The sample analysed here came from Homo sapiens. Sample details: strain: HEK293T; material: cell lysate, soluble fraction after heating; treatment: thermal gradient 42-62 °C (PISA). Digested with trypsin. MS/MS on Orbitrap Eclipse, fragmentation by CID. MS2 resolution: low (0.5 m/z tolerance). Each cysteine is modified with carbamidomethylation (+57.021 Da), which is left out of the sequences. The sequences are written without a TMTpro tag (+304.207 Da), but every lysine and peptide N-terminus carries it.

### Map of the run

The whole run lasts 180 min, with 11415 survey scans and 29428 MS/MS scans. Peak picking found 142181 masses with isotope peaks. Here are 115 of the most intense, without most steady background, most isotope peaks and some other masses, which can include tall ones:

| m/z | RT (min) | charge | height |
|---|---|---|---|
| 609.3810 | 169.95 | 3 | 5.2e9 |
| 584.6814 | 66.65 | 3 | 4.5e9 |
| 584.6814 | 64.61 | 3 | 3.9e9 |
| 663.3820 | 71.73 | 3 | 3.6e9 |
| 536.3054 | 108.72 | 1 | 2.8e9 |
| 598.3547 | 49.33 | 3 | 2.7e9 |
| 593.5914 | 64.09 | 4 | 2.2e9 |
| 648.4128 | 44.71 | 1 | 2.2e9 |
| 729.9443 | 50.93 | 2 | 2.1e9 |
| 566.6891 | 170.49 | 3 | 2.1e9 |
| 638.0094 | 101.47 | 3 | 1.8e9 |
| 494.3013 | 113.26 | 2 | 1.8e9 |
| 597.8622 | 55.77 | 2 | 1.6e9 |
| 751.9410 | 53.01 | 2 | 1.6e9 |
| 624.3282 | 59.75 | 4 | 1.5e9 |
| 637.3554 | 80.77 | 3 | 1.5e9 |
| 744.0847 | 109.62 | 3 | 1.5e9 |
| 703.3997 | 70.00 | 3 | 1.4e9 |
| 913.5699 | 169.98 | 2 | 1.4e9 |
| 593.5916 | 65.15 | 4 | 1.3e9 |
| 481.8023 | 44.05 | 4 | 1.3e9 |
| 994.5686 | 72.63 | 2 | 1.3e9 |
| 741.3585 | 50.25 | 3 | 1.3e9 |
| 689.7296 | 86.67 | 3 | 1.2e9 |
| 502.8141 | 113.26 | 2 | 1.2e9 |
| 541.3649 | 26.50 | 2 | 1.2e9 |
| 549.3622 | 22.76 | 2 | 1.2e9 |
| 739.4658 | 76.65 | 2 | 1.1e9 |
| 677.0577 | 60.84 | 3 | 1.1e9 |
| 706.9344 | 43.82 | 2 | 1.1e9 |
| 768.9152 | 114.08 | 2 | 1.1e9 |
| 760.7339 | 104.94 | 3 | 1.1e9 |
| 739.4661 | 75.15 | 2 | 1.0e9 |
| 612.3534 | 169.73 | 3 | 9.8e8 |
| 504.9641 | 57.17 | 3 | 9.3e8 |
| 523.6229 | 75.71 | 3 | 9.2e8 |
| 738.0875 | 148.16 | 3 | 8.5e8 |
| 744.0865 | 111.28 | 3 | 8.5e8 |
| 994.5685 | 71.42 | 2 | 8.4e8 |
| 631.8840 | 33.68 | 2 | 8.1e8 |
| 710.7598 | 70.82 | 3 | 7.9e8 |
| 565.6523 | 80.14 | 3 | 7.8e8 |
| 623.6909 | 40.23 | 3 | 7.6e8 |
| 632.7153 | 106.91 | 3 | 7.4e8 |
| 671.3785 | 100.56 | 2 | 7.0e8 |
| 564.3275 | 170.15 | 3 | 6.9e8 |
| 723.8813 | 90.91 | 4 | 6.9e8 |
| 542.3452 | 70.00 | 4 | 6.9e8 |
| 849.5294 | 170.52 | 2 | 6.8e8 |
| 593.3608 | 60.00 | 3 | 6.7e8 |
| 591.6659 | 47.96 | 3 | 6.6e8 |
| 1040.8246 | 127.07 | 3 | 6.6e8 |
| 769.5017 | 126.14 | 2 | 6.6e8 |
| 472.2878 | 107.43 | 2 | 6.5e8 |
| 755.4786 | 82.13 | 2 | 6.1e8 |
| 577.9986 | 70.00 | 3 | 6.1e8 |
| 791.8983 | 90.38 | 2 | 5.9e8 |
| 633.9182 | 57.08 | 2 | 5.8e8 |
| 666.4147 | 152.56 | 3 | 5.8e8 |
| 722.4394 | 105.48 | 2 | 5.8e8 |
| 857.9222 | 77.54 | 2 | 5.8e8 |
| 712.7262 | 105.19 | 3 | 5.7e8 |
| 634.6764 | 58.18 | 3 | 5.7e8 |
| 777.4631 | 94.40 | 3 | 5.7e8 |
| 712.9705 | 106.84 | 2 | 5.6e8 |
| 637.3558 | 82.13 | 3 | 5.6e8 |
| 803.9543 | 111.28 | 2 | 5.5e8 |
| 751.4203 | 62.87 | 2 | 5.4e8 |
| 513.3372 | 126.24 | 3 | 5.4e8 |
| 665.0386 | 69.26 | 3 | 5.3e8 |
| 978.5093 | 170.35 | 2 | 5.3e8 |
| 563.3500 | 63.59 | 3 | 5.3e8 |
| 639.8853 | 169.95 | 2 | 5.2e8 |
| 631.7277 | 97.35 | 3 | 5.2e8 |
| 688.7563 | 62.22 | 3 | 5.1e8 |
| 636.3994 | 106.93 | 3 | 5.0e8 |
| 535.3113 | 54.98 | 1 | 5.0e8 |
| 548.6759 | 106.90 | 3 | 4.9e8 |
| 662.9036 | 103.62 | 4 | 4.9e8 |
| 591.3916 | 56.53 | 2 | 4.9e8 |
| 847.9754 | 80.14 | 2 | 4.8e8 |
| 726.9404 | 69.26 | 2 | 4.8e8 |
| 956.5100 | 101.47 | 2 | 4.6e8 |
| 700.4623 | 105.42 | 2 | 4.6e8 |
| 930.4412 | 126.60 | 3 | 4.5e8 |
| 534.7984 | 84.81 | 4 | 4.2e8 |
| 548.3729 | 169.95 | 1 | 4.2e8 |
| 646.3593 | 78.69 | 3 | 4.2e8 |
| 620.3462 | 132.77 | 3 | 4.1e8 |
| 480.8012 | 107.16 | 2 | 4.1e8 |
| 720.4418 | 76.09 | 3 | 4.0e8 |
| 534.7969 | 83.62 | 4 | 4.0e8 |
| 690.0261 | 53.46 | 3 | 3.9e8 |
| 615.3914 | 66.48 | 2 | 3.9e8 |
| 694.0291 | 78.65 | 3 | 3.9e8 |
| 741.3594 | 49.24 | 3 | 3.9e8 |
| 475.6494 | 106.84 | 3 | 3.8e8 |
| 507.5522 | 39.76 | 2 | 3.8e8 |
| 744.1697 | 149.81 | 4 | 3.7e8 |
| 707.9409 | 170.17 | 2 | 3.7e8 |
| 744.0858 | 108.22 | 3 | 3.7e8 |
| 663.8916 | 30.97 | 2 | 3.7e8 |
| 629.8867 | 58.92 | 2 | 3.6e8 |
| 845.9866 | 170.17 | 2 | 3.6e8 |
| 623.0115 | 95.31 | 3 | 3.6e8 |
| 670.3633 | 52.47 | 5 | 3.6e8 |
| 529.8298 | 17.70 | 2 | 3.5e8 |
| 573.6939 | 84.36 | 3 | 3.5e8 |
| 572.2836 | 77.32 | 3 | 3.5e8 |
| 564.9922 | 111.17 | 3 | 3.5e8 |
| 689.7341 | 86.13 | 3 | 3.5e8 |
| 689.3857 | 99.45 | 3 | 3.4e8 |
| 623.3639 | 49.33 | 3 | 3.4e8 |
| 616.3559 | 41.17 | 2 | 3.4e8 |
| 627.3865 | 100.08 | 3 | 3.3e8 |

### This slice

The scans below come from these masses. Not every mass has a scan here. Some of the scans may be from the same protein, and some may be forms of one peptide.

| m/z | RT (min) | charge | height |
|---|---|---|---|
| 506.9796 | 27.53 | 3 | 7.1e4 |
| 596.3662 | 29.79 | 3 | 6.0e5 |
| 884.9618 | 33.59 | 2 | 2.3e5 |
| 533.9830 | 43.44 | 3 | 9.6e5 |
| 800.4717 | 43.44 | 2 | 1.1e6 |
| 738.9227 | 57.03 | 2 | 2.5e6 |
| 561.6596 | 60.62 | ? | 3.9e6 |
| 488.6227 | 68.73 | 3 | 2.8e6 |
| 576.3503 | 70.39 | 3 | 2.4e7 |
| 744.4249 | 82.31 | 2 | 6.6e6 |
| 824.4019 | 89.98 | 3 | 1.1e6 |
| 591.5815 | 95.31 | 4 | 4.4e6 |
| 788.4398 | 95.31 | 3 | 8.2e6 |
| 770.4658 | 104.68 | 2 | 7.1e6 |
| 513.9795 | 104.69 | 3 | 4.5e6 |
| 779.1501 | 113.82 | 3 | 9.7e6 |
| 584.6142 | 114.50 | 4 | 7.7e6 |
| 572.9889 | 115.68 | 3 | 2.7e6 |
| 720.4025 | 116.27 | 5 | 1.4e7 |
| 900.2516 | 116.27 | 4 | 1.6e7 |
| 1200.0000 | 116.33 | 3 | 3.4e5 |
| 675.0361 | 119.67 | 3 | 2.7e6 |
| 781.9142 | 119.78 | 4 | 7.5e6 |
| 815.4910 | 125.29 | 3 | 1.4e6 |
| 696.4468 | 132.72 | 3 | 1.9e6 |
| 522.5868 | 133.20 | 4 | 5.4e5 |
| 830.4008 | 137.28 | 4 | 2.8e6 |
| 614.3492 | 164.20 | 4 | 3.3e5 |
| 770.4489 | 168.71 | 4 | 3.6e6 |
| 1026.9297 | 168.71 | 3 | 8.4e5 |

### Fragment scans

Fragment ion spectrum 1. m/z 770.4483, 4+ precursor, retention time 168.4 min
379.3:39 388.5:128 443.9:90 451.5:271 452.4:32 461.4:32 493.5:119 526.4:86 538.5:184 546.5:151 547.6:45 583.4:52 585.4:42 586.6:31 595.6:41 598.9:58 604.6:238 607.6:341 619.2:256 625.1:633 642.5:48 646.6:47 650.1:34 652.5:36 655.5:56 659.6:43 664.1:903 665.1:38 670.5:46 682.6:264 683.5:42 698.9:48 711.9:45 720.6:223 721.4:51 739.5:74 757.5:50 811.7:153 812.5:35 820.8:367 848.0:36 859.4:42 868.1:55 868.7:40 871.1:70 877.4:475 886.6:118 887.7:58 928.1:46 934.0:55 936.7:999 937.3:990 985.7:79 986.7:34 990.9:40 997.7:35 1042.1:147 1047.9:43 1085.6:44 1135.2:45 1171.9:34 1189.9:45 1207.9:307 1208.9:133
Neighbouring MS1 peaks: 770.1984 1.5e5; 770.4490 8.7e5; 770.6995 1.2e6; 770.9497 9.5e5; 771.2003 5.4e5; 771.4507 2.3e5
Top hit: SYSMIVNNLLKPISVEGSSK (very high)
Explained peaks:
m/z 936.7: b(11)++
m/z 664.1: b(9)++
m/z 877.4: y(11)++
m/z 820.8: y(10)++
m/z 607.6: b(8)++ or y(3)-H2O
m/z 1207.9: y(9)
m/z 451.5: y(1)
m/z 682.6: y(4)
m/z 604.6: y(9)++
m/z 720.6: b(10)++
m/z 538.5: y(2)
m/z 811.7: y(5)
m/z 1042.1: b(13)++
m/z 1208.9: y(9) iso1
m/z 493.5: b(6)++
m/z 886.6: b(5)
m/z 443.9: b(5)++
m/z 985.7: b(6)
m/z 887.7: b(5) iso1
m/z 642.5: b(3)
m/z 1189.9: y(9)-H2O
m/z 1047.9: y(14)++
m/z 683.5: y(4) iso1
m/z 990.9: y(13)++
m/z 997.7: y(7)
m/z 812.5: y(5) iso1
m/z 986.7: b(6) iso1
m/z 452.4: y(1) iso1

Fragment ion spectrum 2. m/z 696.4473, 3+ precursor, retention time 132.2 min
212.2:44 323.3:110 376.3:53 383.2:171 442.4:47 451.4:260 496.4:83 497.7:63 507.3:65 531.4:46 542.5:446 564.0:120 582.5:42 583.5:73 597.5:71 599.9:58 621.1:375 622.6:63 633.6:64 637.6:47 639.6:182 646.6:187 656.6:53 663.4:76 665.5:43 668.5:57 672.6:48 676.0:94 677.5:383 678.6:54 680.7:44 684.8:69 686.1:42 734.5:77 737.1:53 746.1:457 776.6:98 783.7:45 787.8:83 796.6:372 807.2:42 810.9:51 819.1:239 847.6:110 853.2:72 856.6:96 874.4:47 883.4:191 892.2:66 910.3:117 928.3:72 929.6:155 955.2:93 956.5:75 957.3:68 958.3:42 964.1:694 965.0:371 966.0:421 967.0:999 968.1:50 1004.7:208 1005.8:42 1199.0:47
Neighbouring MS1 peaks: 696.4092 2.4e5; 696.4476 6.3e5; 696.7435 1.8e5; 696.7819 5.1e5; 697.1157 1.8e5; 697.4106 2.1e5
Top hit: AVSTLIDSLKK (very high)
Explained peaks:
m/z 542.5: y(4)++
m/z 451.4: y(1)
m/z 819.1: b(10)++
m/z 1004.7: b(7)
m/z 847.6: y(10)-H2O++
m/z 776.6: b(5)
m/z 856.6: y(10)++
m/z 663.4: b(4)
m/z 376.3: b(1)
m/z 656.6: y(6)++
m/z 1199.0: y(5)
m/z 807.2: y(9)++
m/z 1005.8: b(7) iso1

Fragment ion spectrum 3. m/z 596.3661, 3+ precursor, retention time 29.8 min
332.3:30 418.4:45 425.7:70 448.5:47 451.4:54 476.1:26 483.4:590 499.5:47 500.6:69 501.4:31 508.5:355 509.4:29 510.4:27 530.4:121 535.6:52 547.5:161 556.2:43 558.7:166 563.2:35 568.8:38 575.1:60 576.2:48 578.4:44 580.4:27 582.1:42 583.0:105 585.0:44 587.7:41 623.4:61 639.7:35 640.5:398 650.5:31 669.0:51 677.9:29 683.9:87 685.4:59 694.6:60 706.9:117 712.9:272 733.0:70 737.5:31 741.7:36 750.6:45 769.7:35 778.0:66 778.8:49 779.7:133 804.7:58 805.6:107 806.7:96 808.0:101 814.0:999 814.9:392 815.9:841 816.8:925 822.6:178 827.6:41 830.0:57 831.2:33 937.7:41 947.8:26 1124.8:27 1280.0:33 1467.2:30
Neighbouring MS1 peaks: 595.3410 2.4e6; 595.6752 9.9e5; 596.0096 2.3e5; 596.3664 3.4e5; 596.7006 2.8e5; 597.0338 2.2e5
Top hit: LKDQADGK (very high)
Explained peaks:
m/z 483.4: b(3)++
m/z 640.5: b(6)++
m/z 508.5: y(2)
m/z 822.6: y(5)
m/z 547.5: b(4)++
m/z 805.6: y(5)-NH3
m/z 583.0: b(5)++
m/z 623.4: y(3)
m/z 694.6: y(4)
m/z 685.4: y(7)++
m/z 451.4: y(1)
m/z 669.0: b(7)++
m/z 418.4: b(1)
m/z 1280.0: b(6)
m/z 509.4: y(2) iso1
m/z 947.8: b(3)-H2O

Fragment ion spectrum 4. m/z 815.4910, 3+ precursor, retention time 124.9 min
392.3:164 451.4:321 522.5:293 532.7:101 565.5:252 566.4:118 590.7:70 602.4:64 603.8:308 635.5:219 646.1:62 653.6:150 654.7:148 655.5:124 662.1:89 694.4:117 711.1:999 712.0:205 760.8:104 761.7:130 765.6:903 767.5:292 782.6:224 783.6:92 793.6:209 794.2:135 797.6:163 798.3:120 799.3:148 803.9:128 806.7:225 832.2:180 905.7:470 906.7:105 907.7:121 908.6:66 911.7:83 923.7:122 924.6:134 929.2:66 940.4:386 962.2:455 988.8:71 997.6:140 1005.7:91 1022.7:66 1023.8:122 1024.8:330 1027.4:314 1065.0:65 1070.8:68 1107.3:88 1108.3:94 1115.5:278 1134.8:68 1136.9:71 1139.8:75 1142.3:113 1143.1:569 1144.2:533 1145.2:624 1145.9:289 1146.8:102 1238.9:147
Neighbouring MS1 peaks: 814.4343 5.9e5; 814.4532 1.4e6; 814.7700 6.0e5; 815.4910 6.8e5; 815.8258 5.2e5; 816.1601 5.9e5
Top hit: SPVAKDVDLEFLAK (very high)
Explained peaks:
m/z 711.1: b(8)++
m/z 765.6: y(4)-NH3
m/z 905.7: b(11)++
m/z 962.2: b(12)++
m/z 1024.8: y(6)
m/z 451.4: y(1)
m/z 1027.4: y(13)++
m/z 603.8: b(6)++
m/z 522.5: y(2)
m/z 767.5: b(9)++
m/z 782.6: y(4)
m/z 635.5: y(3)
m/z 832.2: b(10)++
m/z 392.3: b(1)
m/z 653.6: b(7)++
m/z 1238.9: y(8)
m/z 997.6: b(13)++
m/z 783.6: y(4) iso1
m/z 911.7: y(5)
m/z 1139.8: y(7)
m/z 988.8: b(13)-H2O++
m/z 929.2: y(11)++

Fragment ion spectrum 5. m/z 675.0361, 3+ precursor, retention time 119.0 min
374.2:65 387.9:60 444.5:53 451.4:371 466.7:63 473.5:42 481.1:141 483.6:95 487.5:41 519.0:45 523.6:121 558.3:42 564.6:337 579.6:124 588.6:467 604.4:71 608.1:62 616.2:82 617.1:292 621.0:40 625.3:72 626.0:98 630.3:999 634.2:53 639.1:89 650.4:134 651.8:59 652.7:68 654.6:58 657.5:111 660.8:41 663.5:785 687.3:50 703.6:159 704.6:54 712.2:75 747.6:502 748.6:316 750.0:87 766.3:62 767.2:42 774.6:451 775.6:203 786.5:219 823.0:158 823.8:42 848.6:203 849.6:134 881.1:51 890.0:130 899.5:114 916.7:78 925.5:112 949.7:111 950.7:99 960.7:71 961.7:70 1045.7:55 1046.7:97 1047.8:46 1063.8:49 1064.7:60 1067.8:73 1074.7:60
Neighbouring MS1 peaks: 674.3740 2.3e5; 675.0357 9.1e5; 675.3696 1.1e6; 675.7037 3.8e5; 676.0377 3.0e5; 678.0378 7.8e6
Top hit: IDAVAWNTTPYQLAR (very high)
Explained peaks:
m/z 630.3: b(9)-H2O++
m/z 747.6: y(6)
m/z 588.6: b(8)++
m/z 774.6: b(5)
m/z 748.6: y(6) iso1
m/z 775.6: b(5) iso1
m/z 848.6: y(7)
m/z 703.6: b(4)
m/z 481.1: b(6)++
m/z 650.4: y(5)
m/z 849.6: y(7) iso1
m/z 579.6: b(8)-H2O++
m/z 523.6: y(9)-H2O++
m/z 925.5: b(14)++
m/z 949.7: y(8)
m/z 1046.7: y(9)-NH3 or a(7)
m/z 639.1: b(9)++
m/z 960.7: b(6)
m/z 604.4: b(3)
m/z 1074.7: b(7)
m/z 1045.7: y(9)-H2O
m/z 704.6: b(4) iso1
m/z 1063.8: y(9)
m/z 487.5: y(4)

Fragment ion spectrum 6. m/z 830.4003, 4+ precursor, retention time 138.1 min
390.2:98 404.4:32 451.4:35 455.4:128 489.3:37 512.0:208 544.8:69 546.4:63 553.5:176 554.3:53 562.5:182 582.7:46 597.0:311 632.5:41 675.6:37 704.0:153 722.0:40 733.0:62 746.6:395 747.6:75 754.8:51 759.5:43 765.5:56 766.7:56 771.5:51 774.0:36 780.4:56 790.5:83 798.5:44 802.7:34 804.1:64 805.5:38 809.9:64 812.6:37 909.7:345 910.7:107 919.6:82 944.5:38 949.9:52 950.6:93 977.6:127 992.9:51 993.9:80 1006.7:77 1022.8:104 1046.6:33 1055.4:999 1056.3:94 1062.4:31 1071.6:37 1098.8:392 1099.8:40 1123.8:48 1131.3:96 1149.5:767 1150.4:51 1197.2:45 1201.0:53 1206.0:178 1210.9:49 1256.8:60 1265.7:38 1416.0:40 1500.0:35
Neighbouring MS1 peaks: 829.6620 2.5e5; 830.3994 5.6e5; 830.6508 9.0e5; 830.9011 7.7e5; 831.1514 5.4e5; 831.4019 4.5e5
Top hit: unidentified

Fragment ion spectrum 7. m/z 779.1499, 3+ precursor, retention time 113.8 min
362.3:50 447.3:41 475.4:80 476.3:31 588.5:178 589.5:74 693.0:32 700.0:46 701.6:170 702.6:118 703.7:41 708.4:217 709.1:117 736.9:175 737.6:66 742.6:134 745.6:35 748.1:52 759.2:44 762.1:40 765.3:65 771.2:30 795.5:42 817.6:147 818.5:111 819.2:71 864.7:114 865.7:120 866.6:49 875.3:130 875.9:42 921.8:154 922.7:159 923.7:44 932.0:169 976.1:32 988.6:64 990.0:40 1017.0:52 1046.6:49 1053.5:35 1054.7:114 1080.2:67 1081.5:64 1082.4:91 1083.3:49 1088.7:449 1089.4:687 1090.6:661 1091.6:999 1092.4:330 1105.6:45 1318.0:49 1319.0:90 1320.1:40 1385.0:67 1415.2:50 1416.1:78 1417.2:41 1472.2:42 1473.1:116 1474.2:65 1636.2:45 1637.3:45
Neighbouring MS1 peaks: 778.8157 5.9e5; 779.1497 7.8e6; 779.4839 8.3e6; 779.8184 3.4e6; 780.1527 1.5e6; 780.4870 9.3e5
Top hit: GILLYGPPGTGKTLIAR (very high)
Explained peaks:
m/z 708.4: y(11)++
m/z 588.5: b(3)
m/z 736.9: y(12)++
m/z 701.6: b(4)
m/z 921.8: b(6)
m/z 865.7: y(14)-H2O++
m/z 864.7: b(5)
m/z 475.4: b(2)
m/z 589.5: b(3) iso1
m/z 1081.5: b(16)++
m/z 362.3: b(1)
m/z 1318.0: y(10)
m/z 447.3: a(2)
m/z 476.3: b(2) iso1

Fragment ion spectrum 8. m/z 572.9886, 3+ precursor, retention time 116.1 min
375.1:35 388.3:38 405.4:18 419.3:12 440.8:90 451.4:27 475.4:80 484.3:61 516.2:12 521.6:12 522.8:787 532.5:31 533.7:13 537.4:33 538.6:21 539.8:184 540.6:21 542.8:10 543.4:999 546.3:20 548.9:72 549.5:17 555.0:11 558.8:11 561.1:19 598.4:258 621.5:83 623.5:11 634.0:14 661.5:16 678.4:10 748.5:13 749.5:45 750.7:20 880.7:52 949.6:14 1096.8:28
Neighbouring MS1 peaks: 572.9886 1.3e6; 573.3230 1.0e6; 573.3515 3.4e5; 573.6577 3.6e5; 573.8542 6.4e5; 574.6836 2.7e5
Top hit: LMEAMSEVKA (very high)
Explained peaks:
m/z 522.8: y(2)
m/z 598.4: b(8)++
m/z 539.8: b(7)-H2O++
m/z 440.8: b(5)++
m/z 621.5: y(3)
m/z 475.4: b(6)-H2O++
m/z 548.9: b(7)++
m/z 484.3: b(6)++
m/z 880.7: b(5)
m/z 749.5: b(4)
m/z 1096.8: b(7)

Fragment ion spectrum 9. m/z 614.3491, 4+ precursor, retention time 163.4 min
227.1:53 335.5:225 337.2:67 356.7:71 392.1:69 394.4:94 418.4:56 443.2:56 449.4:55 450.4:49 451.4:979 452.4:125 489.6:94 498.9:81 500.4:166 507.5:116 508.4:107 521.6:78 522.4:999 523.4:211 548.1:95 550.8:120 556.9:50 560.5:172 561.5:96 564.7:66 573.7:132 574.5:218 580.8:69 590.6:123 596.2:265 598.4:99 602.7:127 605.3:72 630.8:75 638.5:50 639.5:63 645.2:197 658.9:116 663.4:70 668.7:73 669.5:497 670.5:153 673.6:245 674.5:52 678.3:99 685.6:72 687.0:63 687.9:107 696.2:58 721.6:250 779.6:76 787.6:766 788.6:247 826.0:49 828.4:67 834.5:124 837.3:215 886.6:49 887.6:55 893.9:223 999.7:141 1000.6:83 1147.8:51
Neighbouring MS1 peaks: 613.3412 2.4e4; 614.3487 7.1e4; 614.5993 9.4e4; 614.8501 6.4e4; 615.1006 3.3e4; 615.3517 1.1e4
Top hit: LAALNPESN(deam)TAGLDIFAK (high)
Explained peaks:
m/z 522.4: y(2)
m/z 451.4: y(1)
m/z 787.6: b(5)
m/z 669.5: y(3)
m/z 721.6: y(11)++
m/z 788.6: b(5) iso1
m/z 673.6: b(4)
m/z 335.5: y(3)++
m/z 893.9: b(15)++
m/z 837.3: b(14)++
m/z 523.4: y(2) iso1
m/z 560.5: b(3)
m/z 670.5: y(3) iso1
m/z 452.4: y(1) iso1
m/z 834.5: y(13)++
m/z 658.9: b(10)++
m/z 507.5: b(7)++
m/z 678.3: y(10)++
m/z 394.4: b(5)++
m/z 779.6: b(13)++
m/z 685.6: b(11)-H2O++
m/z 392.1: y(4)++
m/z 418.4: b(1)
m/z 449.4: y(5)++
m/z 674.5: b(4) iso1

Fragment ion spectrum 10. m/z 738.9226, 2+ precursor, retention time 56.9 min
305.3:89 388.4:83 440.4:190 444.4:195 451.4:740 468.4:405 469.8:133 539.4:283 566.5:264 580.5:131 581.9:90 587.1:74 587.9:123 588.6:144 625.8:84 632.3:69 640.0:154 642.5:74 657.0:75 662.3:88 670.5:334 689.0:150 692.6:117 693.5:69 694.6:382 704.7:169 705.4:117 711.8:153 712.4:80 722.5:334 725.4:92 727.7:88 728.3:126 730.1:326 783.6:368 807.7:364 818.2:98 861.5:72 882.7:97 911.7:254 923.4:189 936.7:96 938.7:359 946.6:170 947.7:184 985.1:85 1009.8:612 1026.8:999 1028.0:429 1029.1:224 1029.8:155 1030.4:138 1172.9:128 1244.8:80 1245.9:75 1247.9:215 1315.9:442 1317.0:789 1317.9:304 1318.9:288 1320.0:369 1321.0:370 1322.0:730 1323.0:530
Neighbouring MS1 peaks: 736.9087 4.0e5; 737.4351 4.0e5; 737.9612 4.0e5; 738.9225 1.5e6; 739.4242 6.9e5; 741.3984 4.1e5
Top hit: YAMLQDK (very high)
Explained peaks:
m/z 1026.8: b(6)
m/z 451.4: y(1)
m/z 1009.8: y(6)
m/z 1028.0: b(6) iso1
m/z 468.4: b(1)
m/z 694.6: y(3)
m/z 783.6: b(4)
m/z 807.7: y(4)
m/z 938.7: y(5)
m/z 670.5: b(3)
m/z 730.1: precursor-H2O++
m/z 539.4: b(2)
m/z 566.5: y(2)
m/z 911.7: b(5)
m/z 440.4: a(1)
m/z 642.5: a(3)

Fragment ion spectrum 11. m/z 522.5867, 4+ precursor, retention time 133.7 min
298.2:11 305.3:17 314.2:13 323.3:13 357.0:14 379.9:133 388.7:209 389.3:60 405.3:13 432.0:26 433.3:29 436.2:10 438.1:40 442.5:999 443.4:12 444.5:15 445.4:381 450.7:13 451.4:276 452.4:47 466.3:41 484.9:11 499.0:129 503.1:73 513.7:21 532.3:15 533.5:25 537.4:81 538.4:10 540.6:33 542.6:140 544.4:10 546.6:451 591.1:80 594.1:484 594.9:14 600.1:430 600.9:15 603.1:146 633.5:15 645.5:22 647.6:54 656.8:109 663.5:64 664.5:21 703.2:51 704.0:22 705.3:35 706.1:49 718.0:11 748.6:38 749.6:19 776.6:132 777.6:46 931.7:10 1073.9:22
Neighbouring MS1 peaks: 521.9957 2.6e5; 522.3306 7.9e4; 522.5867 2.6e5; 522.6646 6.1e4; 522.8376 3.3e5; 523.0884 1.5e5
Same neutral mass as scan 2, in a different charge state, but 2 min later. The peaks in common include that scan's b(4), b(5), y(1), y(4)++ and y(6)++.
Top hit: AVSTLIDSLKK (very high)
Explained peaks:
m/z 442.5: y(2)++
m/z 594.1: b(9)-H2O++
m/z 546.6: b(8)++
m/z 600.1: y(5)++
m/z 445.4: b(6)++
m/z 451.4: y(1)
m/z 388.7: b(5)++
m/z 603.1: b(9)++
m/z 542.6: y(4)++
m/z 379.9: b(5)-H2O++
m/z 776.6: b(5)
m/z 499.0: y(3)++
m/z 656.8: y(6)++
m/z 537.4: b(8)-H2O++
m/z 591.1: y(5)-H2O++
m/z 503.1: b(7)++
m/z 663.5: b(4)
m/z 647.6: y(6)-H2O++
m/z 452.4: y(1) iso1
m/z 777.6: b(5) iso1
m/z 433.3: y(1)-H2O
m/z 645.5: b(4)-H2O
m/z 664.5: b(4) iso1

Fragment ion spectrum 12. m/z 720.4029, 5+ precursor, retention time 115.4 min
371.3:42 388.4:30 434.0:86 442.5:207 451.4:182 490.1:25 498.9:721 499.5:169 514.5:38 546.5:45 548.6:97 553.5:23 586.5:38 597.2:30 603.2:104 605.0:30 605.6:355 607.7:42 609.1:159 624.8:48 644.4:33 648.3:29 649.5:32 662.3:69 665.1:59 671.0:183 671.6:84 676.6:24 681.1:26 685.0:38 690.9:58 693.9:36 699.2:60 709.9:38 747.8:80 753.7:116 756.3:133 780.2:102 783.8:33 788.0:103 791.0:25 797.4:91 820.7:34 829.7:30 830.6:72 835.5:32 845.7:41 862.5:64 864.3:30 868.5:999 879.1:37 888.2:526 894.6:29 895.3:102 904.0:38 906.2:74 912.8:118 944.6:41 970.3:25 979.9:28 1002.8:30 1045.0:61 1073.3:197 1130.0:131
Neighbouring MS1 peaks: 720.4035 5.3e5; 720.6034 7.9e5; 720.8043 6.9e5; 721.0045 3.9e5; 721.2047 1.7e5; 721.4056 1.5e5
Top hit: EKPSYDTETDPSEGLMNVLKK (very high)
Explained peaks:
m/z 498.9: y(3)++
m/z 888.2: b(10)++
m/z 605.6: y(5)++
m/z 442.5: y(2)++
m/z 1073.3: b(14)++
m/z 671.0: y(6)++
m/z 451.4: y(1)
m/z 609.1: y(11)+++
m/z 756.3: y(8)++
m/z 1130.0: b(15)++
m/z 912.8: y(11)++
m/z 780.2: b(8)++
m/z 548.6: y(4)++
m/z 434.0: b(2)++ or b(1)
m/z 970.3: y(12)++

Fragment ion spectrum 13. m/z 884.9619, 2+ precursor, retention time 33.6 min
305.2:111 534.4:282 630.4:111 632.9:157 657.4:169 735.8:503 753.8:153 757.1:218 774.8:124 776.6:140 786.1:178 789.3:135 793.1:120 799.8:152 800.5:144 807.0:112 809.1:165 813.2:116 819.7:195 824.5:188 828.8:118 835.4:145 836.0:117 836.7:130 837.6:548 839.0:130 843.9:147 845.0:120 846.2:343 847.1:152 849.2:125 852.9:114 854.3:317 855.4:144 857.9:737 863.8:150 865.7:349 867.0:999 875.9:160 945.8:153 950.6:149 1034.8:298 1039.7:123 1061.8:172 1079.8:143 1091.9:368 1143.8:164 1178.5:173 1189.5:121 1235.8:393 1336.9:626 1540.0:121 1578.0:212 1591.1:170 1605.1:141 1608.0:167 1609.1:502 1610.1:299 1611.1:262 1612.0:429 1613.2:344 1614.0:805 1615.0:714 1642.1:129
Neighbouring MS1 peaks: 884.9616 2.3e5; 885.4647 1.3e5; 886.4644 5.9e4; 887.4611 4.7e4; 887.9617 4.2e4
Top hit: QTGSGPLGNSYVER (high)
Explained peaks:
m/z 1336.9: y(13)
m/z 735.8: b(5)
m/z 1235.8: y(12)
m/z 1091.9: y(10)
m/z 1034.8: y(9)
m/z 534.4: b(2)
m/z 1578.0: b(13)-NH3
m/z 824.5: y(7)
m/z 945.8: b(7)

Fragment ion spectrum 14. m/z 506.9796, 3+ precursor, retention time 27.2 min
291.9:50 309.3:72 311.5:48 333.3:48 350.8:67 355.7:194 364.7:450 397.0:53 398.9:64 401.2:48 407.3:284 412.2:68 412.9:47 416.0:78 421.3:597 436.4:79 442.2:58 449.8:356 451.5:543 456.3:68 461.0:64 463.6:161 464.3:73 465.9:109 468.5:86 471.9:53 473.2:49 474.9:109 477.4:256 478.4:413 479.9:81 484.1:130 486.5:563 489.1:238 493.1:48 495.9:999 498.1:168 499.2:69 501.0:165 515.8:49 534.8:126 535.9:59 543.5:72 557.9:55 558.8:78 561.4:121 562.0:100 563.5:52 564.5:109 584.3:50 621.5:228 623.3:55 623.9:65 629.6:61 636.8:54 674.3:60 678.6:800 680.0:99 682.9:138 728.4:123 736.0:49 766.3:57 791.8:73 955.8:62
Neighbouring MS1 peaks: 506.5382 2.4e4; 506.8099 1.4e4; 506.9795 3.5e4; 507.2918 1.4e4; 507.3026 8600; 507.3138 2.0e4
Top hit: HTGQIGGLK (very high)
Explained peaks:
m/z 678.6: y(4)
m/z 421.3: b(5)++
m/z 451.5: y(1)
m/z 364.7: b(4)++
m/z 478.4: b(7)++
m/z 449.8: b(6)++
m/z 489.1: y(7)++
m/z 621.5: y(3)
m/z 355.7: b(4)-H2O++
m/z 501.0: precursor-H2O+++
m/z 534.8: b(8)++
m/z 728.4: b(4)
m/z 564.5: y(2)
m/z 543.5: b(2)

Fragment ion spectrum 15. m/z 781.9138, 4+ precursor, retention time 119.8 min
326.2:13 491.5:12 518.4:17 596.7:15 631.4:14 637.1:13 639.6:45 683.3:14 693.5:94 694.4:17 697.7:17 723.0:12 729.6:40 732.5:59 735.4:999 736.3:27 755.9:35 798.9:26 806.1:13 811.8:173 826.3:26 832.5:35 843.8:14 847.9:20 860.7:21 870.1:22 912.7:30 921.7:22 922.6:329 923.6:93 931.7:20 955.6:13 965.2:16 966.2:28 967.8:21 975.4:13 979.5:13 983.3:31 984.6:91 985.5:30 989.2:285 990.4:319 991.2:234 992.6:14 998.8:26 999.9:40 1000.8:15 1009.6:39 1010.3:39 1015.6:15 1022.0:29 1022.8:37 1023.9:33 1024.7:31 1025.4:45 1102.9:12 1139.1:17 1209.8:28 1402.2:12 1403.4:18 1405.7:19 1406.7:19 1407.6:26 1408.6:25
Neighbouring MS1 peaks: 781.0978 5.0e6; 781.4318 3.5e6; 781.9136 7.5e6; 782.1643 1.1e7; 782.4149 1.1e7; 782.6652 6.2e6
Top hit: SVSDNDIRKYEMFAQTLQQSR (very high)
Explained peaks:
m/z 735.4: y(15)+++
m/z 922.6: b(6)
m/z 811.8: y(17)+++
m/z 693.5: b(4)
m/z 923.6: b(6) iso1
m/z 984.6: b(20)+++
m/z 732.5: y(6)
m/z 1209.8: y(10)
m/z 967.8: y(13)++
m/z 860.7: y(7)
m/z 694.4: b(4) iso1

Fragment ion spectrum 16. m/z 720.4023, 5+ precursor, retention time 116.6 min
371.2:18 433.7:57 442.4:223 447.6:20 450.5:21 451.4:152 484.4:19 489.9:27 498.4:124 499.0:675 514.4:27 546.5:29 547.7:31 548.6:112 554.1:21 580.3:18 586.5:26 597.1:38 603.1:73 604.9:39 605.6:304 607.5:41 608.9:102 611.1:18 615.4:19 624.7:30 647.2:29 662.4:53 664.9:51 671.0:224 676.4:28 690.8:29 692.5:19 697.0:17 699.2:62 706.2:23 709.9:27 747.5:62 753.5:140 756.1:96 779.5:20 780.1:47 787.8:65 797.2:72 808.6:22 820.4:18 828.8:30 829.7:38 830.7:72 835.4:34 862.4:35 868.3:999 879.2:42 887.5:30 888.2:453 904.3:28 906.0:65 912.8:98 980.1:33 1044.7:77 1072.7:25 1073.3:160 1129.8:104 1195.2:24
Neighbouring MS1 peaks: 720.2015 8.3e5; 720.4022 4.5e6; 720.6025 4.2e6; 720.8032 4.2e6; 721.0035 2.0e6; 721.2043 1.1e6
Same precursor as scan 12. The peaks in common include that scan's y(2)++, y(3)++, y(4)++, y(5)++, y(6)++, y(8)++, y(11)++ and y(11)+++.
Top hit: EKPSYDTETDPSEGLMNVLKK (very high)
Explained peaks:
m/z 499.0: y(3)++
m/z 888.2: b(10)++
m/z 605.6: y(5)++
m/z 671.0: y(6)++
m/z 442.4: y(2)++
m/z 1073.3: b(14)++
m/z 451.4: y(1)
m/z 548.6: y(4)++
m/z 1129.8: b(15)++
m/z 608.9: y(11)+++
m/z 912.8: y(11)++
m/z 756.1: y(8)++
m/z 1044.7: b(13)++
m/z 980.1: b(12)++
m/z 1195.2: b(16)++

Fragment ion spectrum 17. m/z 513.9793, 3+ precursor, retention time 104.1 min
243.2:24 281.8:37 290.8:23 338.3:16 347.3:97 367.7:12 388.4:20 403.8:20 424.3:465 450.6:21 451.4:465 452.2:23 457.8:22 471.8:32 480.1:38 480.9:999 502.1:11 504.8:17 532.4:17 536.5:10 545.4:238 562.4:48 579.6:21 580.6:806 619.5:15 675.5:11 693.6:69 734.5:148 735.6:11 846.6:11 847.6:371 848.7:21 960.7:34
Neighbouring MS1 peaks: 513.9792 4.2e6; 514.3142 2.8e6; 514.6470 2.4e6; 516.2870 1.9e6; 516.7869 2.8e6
Top hit: NLSDLLEK (very high)
Explained peaks:
m/z 480.9: b(6)++
m/z 580.6: y(2)
m/z 424.3: b(5)++
m/z 451.4: y(1)
m/z 847.6: b(5)
m/z 545.4: b(7)++
m/z 734.5: b(4)
m/z 347.3: y(3)++
m/z 693.6: y(3)
m/z 562.4: y(2)-H2O
m/z 960.7: b(6)
m/z 452.2: y(1) iso1
m/z 290.8: y(2)++
m/z 848.7: b(5) iso1
m/z 403.8: y(4)++
m/z 619.5: b(3)
m/z 735.6: b(4) iso1

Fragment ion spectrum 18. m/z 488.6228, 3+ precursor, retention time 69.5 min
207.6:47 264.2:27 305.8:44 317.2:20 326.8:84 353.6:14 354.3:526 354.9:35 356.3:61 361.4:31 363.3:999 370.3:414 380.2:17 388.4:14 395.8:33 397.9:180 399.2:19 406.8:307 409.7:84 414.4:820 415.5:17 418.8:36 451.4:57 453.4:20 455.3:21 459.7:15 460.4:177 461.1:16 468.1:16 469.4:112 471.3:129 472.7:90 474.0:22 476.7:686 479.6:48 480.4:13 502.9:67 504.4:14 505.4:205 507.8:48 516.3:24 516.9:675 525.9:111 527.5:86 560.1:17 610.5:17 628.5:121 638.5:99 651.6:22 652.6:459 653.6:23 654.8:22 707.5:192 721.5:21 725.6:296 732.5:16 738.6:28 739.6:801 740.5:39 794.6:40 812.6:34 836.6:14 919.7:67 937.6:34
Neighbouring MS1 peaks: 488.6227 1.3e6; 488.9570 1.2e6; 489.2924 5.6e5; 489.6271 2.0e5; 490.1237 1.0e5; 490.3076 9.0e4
Top hit: TVFSPTLPAAR (very high)
Explained peaks:
m/z 363.3: y(7)++
m/z 414.4: y(4)
m/z 739.6: b(4)
m/z 516.9: b(7)-H2O++
m/z 354.3: y(7)-H2O++
m/z 652.6: b(3)
m/z 370.3: b(4)++
m/z 406.8: y(8)++
m/z 725.6: y(7)
m/z 505.4: b(2)
m/z 707.5: y(7)-H2O
m/z 397.9: y(8)-H2O++
m/z 460.4: b(6)-H2O++
m/z 471.3: y(9)-H2O++
m/z 628.5: y(6)
m/z 469.4: b(6)++
m/z 525.9: b(7)++
m/z 527.5: y(5)
m/z 326.8: b(3)++
m/z 409.7: b(5)-H2O++
m/z 919.7: b(6)-H2O
m/z 305.8: y(6)-H2O++
m/z 740.5: b(4) iso1
m/z 418.8: b(5)++
m/z 812.6: y(8)
m/z 937.6: b(6)
m/z 264.2: y(5)++
m/z 653.6: b(3) iso1
m/z 721.5: b(4)-H2O
m/z 317.2: y(3)
m/z 415.5: y(4) iso1
m/z 836.6: b(5)

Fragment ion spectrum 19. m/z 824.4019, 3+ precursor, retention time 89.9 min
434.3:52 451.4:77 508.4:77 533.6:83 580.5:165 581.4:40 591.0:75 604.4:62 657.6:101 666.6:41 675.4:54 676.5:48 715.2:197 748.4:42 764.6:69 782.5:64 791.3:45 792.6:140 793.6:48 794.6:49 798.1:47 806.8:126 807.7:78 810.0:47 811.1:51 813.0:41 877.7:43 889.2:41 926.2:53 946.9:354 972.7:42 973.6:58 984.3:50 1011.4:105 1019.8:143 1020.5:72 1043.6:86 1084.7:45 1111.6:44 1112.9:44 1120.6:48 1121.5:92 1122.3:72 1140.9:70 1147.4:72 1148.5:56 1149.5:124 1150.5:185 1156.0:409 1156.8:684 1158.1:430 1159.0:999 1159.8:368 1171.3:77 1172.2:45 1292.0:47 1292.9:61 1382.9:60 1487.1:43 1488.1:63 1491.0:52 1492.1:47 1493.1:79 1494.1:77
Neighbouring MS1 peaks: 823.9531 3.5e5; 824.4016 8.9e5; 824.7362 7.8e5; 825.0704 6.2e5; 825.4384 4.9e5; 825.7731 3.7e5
Top hit: none found

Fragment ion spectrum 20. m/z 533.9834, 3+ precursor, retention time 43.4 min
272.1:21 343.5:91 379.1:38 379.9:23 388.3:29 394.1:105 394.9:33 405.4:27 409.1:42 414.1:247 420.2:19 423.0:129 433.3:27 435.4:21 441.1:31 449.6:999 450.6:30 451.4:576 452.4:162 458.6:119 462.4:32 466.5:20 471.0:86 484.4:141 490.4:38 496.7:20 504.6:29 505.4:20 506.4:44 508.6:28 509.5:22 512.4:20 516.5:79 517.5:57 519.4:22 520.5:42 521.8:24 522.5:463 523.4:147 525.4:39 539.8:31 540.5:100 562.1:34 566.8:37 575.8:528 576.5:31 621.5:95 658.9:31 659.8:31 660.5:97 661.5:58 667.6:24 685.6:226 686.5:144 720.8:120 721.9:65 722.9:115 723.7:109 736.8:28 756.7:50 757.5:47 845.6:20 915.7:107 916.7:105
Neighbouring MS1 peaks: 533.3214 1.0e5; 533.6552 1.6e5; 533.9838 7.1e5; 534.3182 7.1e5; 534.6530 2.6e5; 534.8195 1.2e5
Top hit: IQNPSAYAK (very high)
Explained peaks:
m/z 449.6: b(6)-H2O++
m/z 451.4: y(1)
m/z 575.8: b(8)++
m/z 522.5: y(2)
m/z 414.1: b(5)-H2O++ or y(5)-NH3++
m/z 685.6: y(3)
m/z 452.4: y(1) iso1
m/z 523.4: y(2) iso1
m/z 423.0: b(5)++
m/z 458.6: b(6)++
m/z 915.7: b(6)
m/z 660.5: b(3)
m/z 343.5: y(3)++
m/z 471.0: y(6)++
m/z 756.7: y(4)

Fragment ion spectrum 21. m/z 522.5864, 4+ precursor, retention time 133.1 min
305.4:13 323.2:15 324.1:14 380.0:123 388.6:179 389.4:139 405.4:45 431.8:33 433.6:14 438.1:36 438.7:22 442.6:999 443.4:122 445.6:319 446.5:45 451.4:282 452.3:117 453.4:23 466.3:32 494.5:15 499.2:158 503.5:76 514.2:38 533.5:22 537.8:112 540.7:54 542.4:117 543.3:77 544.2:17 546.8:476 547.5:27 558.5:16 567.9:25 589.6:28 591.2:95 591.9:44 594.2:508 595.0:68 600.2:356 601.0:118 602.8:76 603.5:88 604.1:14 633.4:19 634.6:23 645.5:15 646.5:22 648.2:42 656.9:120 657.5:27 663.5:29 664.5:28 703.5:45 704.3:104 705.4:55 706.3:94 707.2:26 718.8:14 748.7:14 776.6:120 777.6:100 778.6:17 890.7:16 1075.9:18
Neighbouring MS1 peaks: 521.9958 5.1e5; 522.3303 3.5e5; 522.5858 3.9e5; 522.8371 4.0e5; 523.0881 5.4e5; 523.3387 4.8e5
The same precursor as scan 11. Recurring here: scan 11's b(8)++, b(9)++, y(1), y(2)++, y(3)++, y(4)++, y(5)++ and y(6)++.
Top hit: AVSTLIDSLKK (very high)
Explained peaks:
m/z 442.6: y(2)++
m/z 594.2: b(9)-H2O++
m/z 546.8: b(8)++
m/z 600.2: y(5)++
m/z 445.6: b(6)++
m/z 451.4: y(1)
m/z 388.6: b(5)++
m/z 499.2: y(3)++
m/z 380.0: b(5)-H2O++
m/z 656.9: y(6)++
m/z 776.6: b(5)
m/z 542.4: y(4)++
m/z 452.3: y(1) iso1
m/z 591.2: y(5)-H2O++
m/z 602.8: b(9)++
m/z 663.5: b(4)

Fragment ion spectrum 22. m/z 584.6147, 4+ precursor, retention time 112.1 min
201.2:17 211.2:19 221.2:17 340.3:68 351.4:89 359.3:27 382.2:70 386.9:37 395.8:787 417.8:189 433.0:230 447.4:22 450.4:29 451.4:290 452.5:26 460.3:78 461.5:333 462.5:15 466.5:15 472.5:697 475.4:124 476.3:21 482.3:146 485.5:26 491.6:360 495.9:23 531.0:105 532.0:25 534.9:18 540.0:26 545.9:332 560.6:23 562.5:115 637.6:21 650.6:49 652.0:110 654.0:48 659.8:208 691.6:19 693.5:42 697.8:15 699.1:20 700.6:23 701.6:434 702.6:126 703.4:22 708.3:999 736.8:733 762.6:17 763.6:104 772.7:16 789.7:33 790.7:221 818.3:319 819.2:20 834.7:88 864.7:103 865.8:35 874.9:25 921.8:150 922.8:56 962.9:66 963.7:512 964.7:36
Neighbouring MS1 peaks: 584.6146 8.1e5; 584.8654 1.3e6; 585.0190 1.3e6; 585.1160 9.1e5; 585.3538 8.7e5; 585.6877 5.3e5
Same neutral mass as scan 7, in a different charge state, but 2 min earlier. Shared peaks include scan 7's b(2), b(4), b(5), b(6), y(11)++ and y(12)++.
Top hit: GILLYGPPGTGKTLIAR (very high)
Explained peaks:
m/z 708.3: y(11)++
m/z 736.8: y(12)++
m/z 472.5: y(4)
m/z 701.6: b(4)
m/z 491.6: y(12)+++
m/z 461.5: b(6)++
m/z 545.9: y(13)+++
m/z 818.3: y(13)++
m/z 433.0: b(5)++
m/z 659.8: y(10)++
m/z 921.8: b(6)
m/z 702.6: b(4) iso1
m/z 475.4: b(2)
m/z 864.7: b(5)
m/z 351.4: b(4)++
m/z 922.8: b(6) iso1
m/z 650.6: y(10)-H2O++
m/z 865.8: b(5) iso1
m/z 359.3: y(3)
m/z 874.9: y(14)++
m/z 560.6: a(3)
m/z 447.4: a(2)
m/z 637.6: b(10)++
m/z 476.3: b(2) iso1

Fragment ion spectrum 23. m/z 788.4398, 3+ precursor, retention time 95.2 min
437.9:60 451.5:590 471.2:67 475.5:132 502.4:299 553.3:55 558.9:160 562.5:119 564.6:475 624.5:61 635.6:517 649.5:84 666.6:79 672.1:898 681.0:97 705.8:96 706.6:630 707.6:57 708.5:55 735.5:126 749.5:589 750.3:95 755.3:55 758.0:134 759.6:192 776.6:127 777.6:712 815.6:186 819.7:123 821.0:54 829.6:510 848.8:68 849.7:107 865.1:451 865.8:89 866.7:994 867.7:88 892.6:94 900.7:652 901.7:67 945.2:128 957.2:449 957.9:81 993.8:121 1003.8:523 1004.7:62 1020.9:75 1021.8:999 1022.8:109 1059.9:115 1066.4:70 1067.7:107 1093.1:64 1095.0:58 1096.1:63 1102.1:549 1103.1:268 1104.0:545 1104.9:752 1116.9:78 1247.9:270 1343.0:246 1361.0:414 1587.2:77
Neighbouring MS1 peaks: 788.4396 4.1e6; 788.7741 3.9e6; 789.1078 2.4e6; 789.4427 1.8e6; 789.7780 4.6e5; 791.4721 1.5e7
Top hit: GISSQPFPELHCAALK (very high)
Explained peaks:
m/z 1021.8: b(7)
m/z 866.7: y(5)
m/z 672.1: y(9)++
m/z 777.6: b(5)
m/z 900.7: b(14)++
m/z 706.6: y(4)
m/z 451.5: y(1)
m/z 749.5: b(11)++
m/z 1003.8: y(6)
m/z 635.6: y(3)
m/z 829.6: b(12)++
m/z 564.6: y(2)
m/z 865.1: b(13)++
m/z 957.2: b(15)++
m/z 1361.0: b(10)
m/z 1247.9: b(9)
m/z 1343.0: y(9)
m/z 759.6: b(5)-H2O
m/z 558.9: y(7)++
m/z 475.5: b(2)
m/z 945.2: y(14)++
m/z 993.8: a(7)
m/z 562.5: b(3)
m/z 1022.8: b(7) iso1
m/z 681.0: b(10)++
m/z 867.7: y(5) iso1
m/z 649.5: b(4)
m/z 1116.9: y(7)
m/z 1587.2: y(11)
m/z 848.8: y(5)-H2O
m/z 624.5: b(9)++
m/z 707.6: y(4) iso1

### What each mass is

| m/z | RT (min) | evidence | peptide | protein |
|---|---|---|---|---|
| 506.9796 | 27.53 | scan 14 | HTGQIGGLK | TARS2 |
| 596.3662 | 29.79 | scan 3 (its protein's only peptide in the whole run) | LKDQADGK | MTHFD1L (rests on one peptide) |
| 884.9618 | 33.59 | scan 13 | QTGSGPLGNSYVER | DAXX |
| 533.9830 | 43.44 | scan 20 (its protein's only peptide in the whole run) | IQNPSAYAK | LARP4B (rests on one peptide) |
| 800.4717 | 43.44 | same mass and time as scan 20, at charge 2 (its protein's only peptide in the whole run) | IQNPSAYAK | LARP4B (rests on one peptide) |
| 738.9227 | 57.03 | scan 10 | YAMLQDK | DAXX |
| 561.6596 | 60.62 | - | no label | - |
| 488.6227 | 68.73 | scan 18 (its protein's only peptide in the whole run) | TVFSPTLPAAR | ZC3HAV1 (rests on one peptide) |
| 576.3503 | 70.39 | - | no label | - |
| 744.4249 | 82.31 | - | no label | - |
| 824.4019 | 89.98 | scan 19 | no label | - |
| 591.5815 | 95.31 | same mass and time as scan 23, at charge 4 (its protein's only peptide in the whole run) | GISSQPFPELHCAALK | PSMD5 (rests on one peptide) |
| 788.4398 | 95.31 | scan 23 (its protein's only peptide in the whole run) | GISSQPFPELHCAALK | PSMD5 (rests on one peptide) |
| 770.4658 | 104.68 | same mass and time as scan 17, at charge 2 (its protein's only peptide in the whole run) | NLSDLLEK | POGLUT2 (or a close relative) (rests on one peptide) |
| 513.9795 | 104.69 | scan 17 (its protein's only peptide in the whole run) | NLSDLLEK | POGLUT2 (or a close relative) (rests on one peptide) |
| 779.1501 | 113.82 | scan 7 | GILLYGPPGTGKTLIAR | VCP |
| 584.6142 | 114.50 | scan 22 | GILLYGPPGTGKTLIAR | VCP |
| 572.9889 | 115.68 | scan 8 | LMEAMSEVKA | VPS33B |
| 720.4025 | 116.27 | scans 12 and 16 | EKPSYDTETDPSEGLMNVLKK | CACYBP |
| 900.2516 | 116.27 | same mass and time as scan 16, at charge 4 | EKPSYDTETDPSEGLMNVLKK | CACYBP |
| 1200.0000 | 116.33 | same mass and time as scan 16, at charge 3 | EKPSYDTETDPSEGLMNVLKK | CACYBP |
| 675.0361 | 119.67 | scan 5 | IDAVAWNTTPYQLAR | TARS2 |
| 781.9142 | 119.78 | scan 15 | SVSDNDIRKYEMFAQTLQQSR | VCP |
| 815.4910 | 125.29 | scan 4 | SPVAKDVDLEFLAK | VCP |
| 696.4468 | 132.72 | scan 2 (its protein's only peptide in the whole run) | AVSTLIDSLKK | MON2 (rests on one peptide) |
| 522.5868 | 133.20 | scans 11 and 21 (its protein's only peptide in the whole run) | AVSTLIDSLKK | MON2 (rests on one peptide) |
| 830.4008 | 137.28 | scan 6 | no label | - |
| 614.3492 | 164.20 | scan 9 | LAALNPESN(deam)TAGLDIFAK | CLIC1 |
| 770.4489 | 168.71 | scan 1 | SYSMIVNNLLKPISVEGSSK | CACYBP |
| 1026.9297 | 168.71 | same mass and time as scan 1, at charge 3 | SYSMIVNNLLKPISVEGSSK | CACYBP |

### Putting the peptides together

- Scans 1, 12 and 16: 2 peptides of Calcyclin-binding protein (CACYBP, Q9HB71). These scans cover residues 124-143 and 177-197 of its 228 residues.
- Scans 4, 7, 15 and 22: 3 peptides of Transitional endoplasmic reticulum ATPase (VCP, P55072). These scans cover residues 240-256, 664-677 and 746-766 of its 806 residues.
- Scans 5 and 14: 2 peptides of Threonine--tRNA ligase, mitochondrial (TARS2, Q9BW92). These scans cover residues 71-85 and 247-255 of its 718 residues.
- Scans 10 and 13: 2 peptides of Death domain-associated protein 6 (DAXX, Q9UER7). These scans cover residues 379-385 and 638-651 of its 740 residues.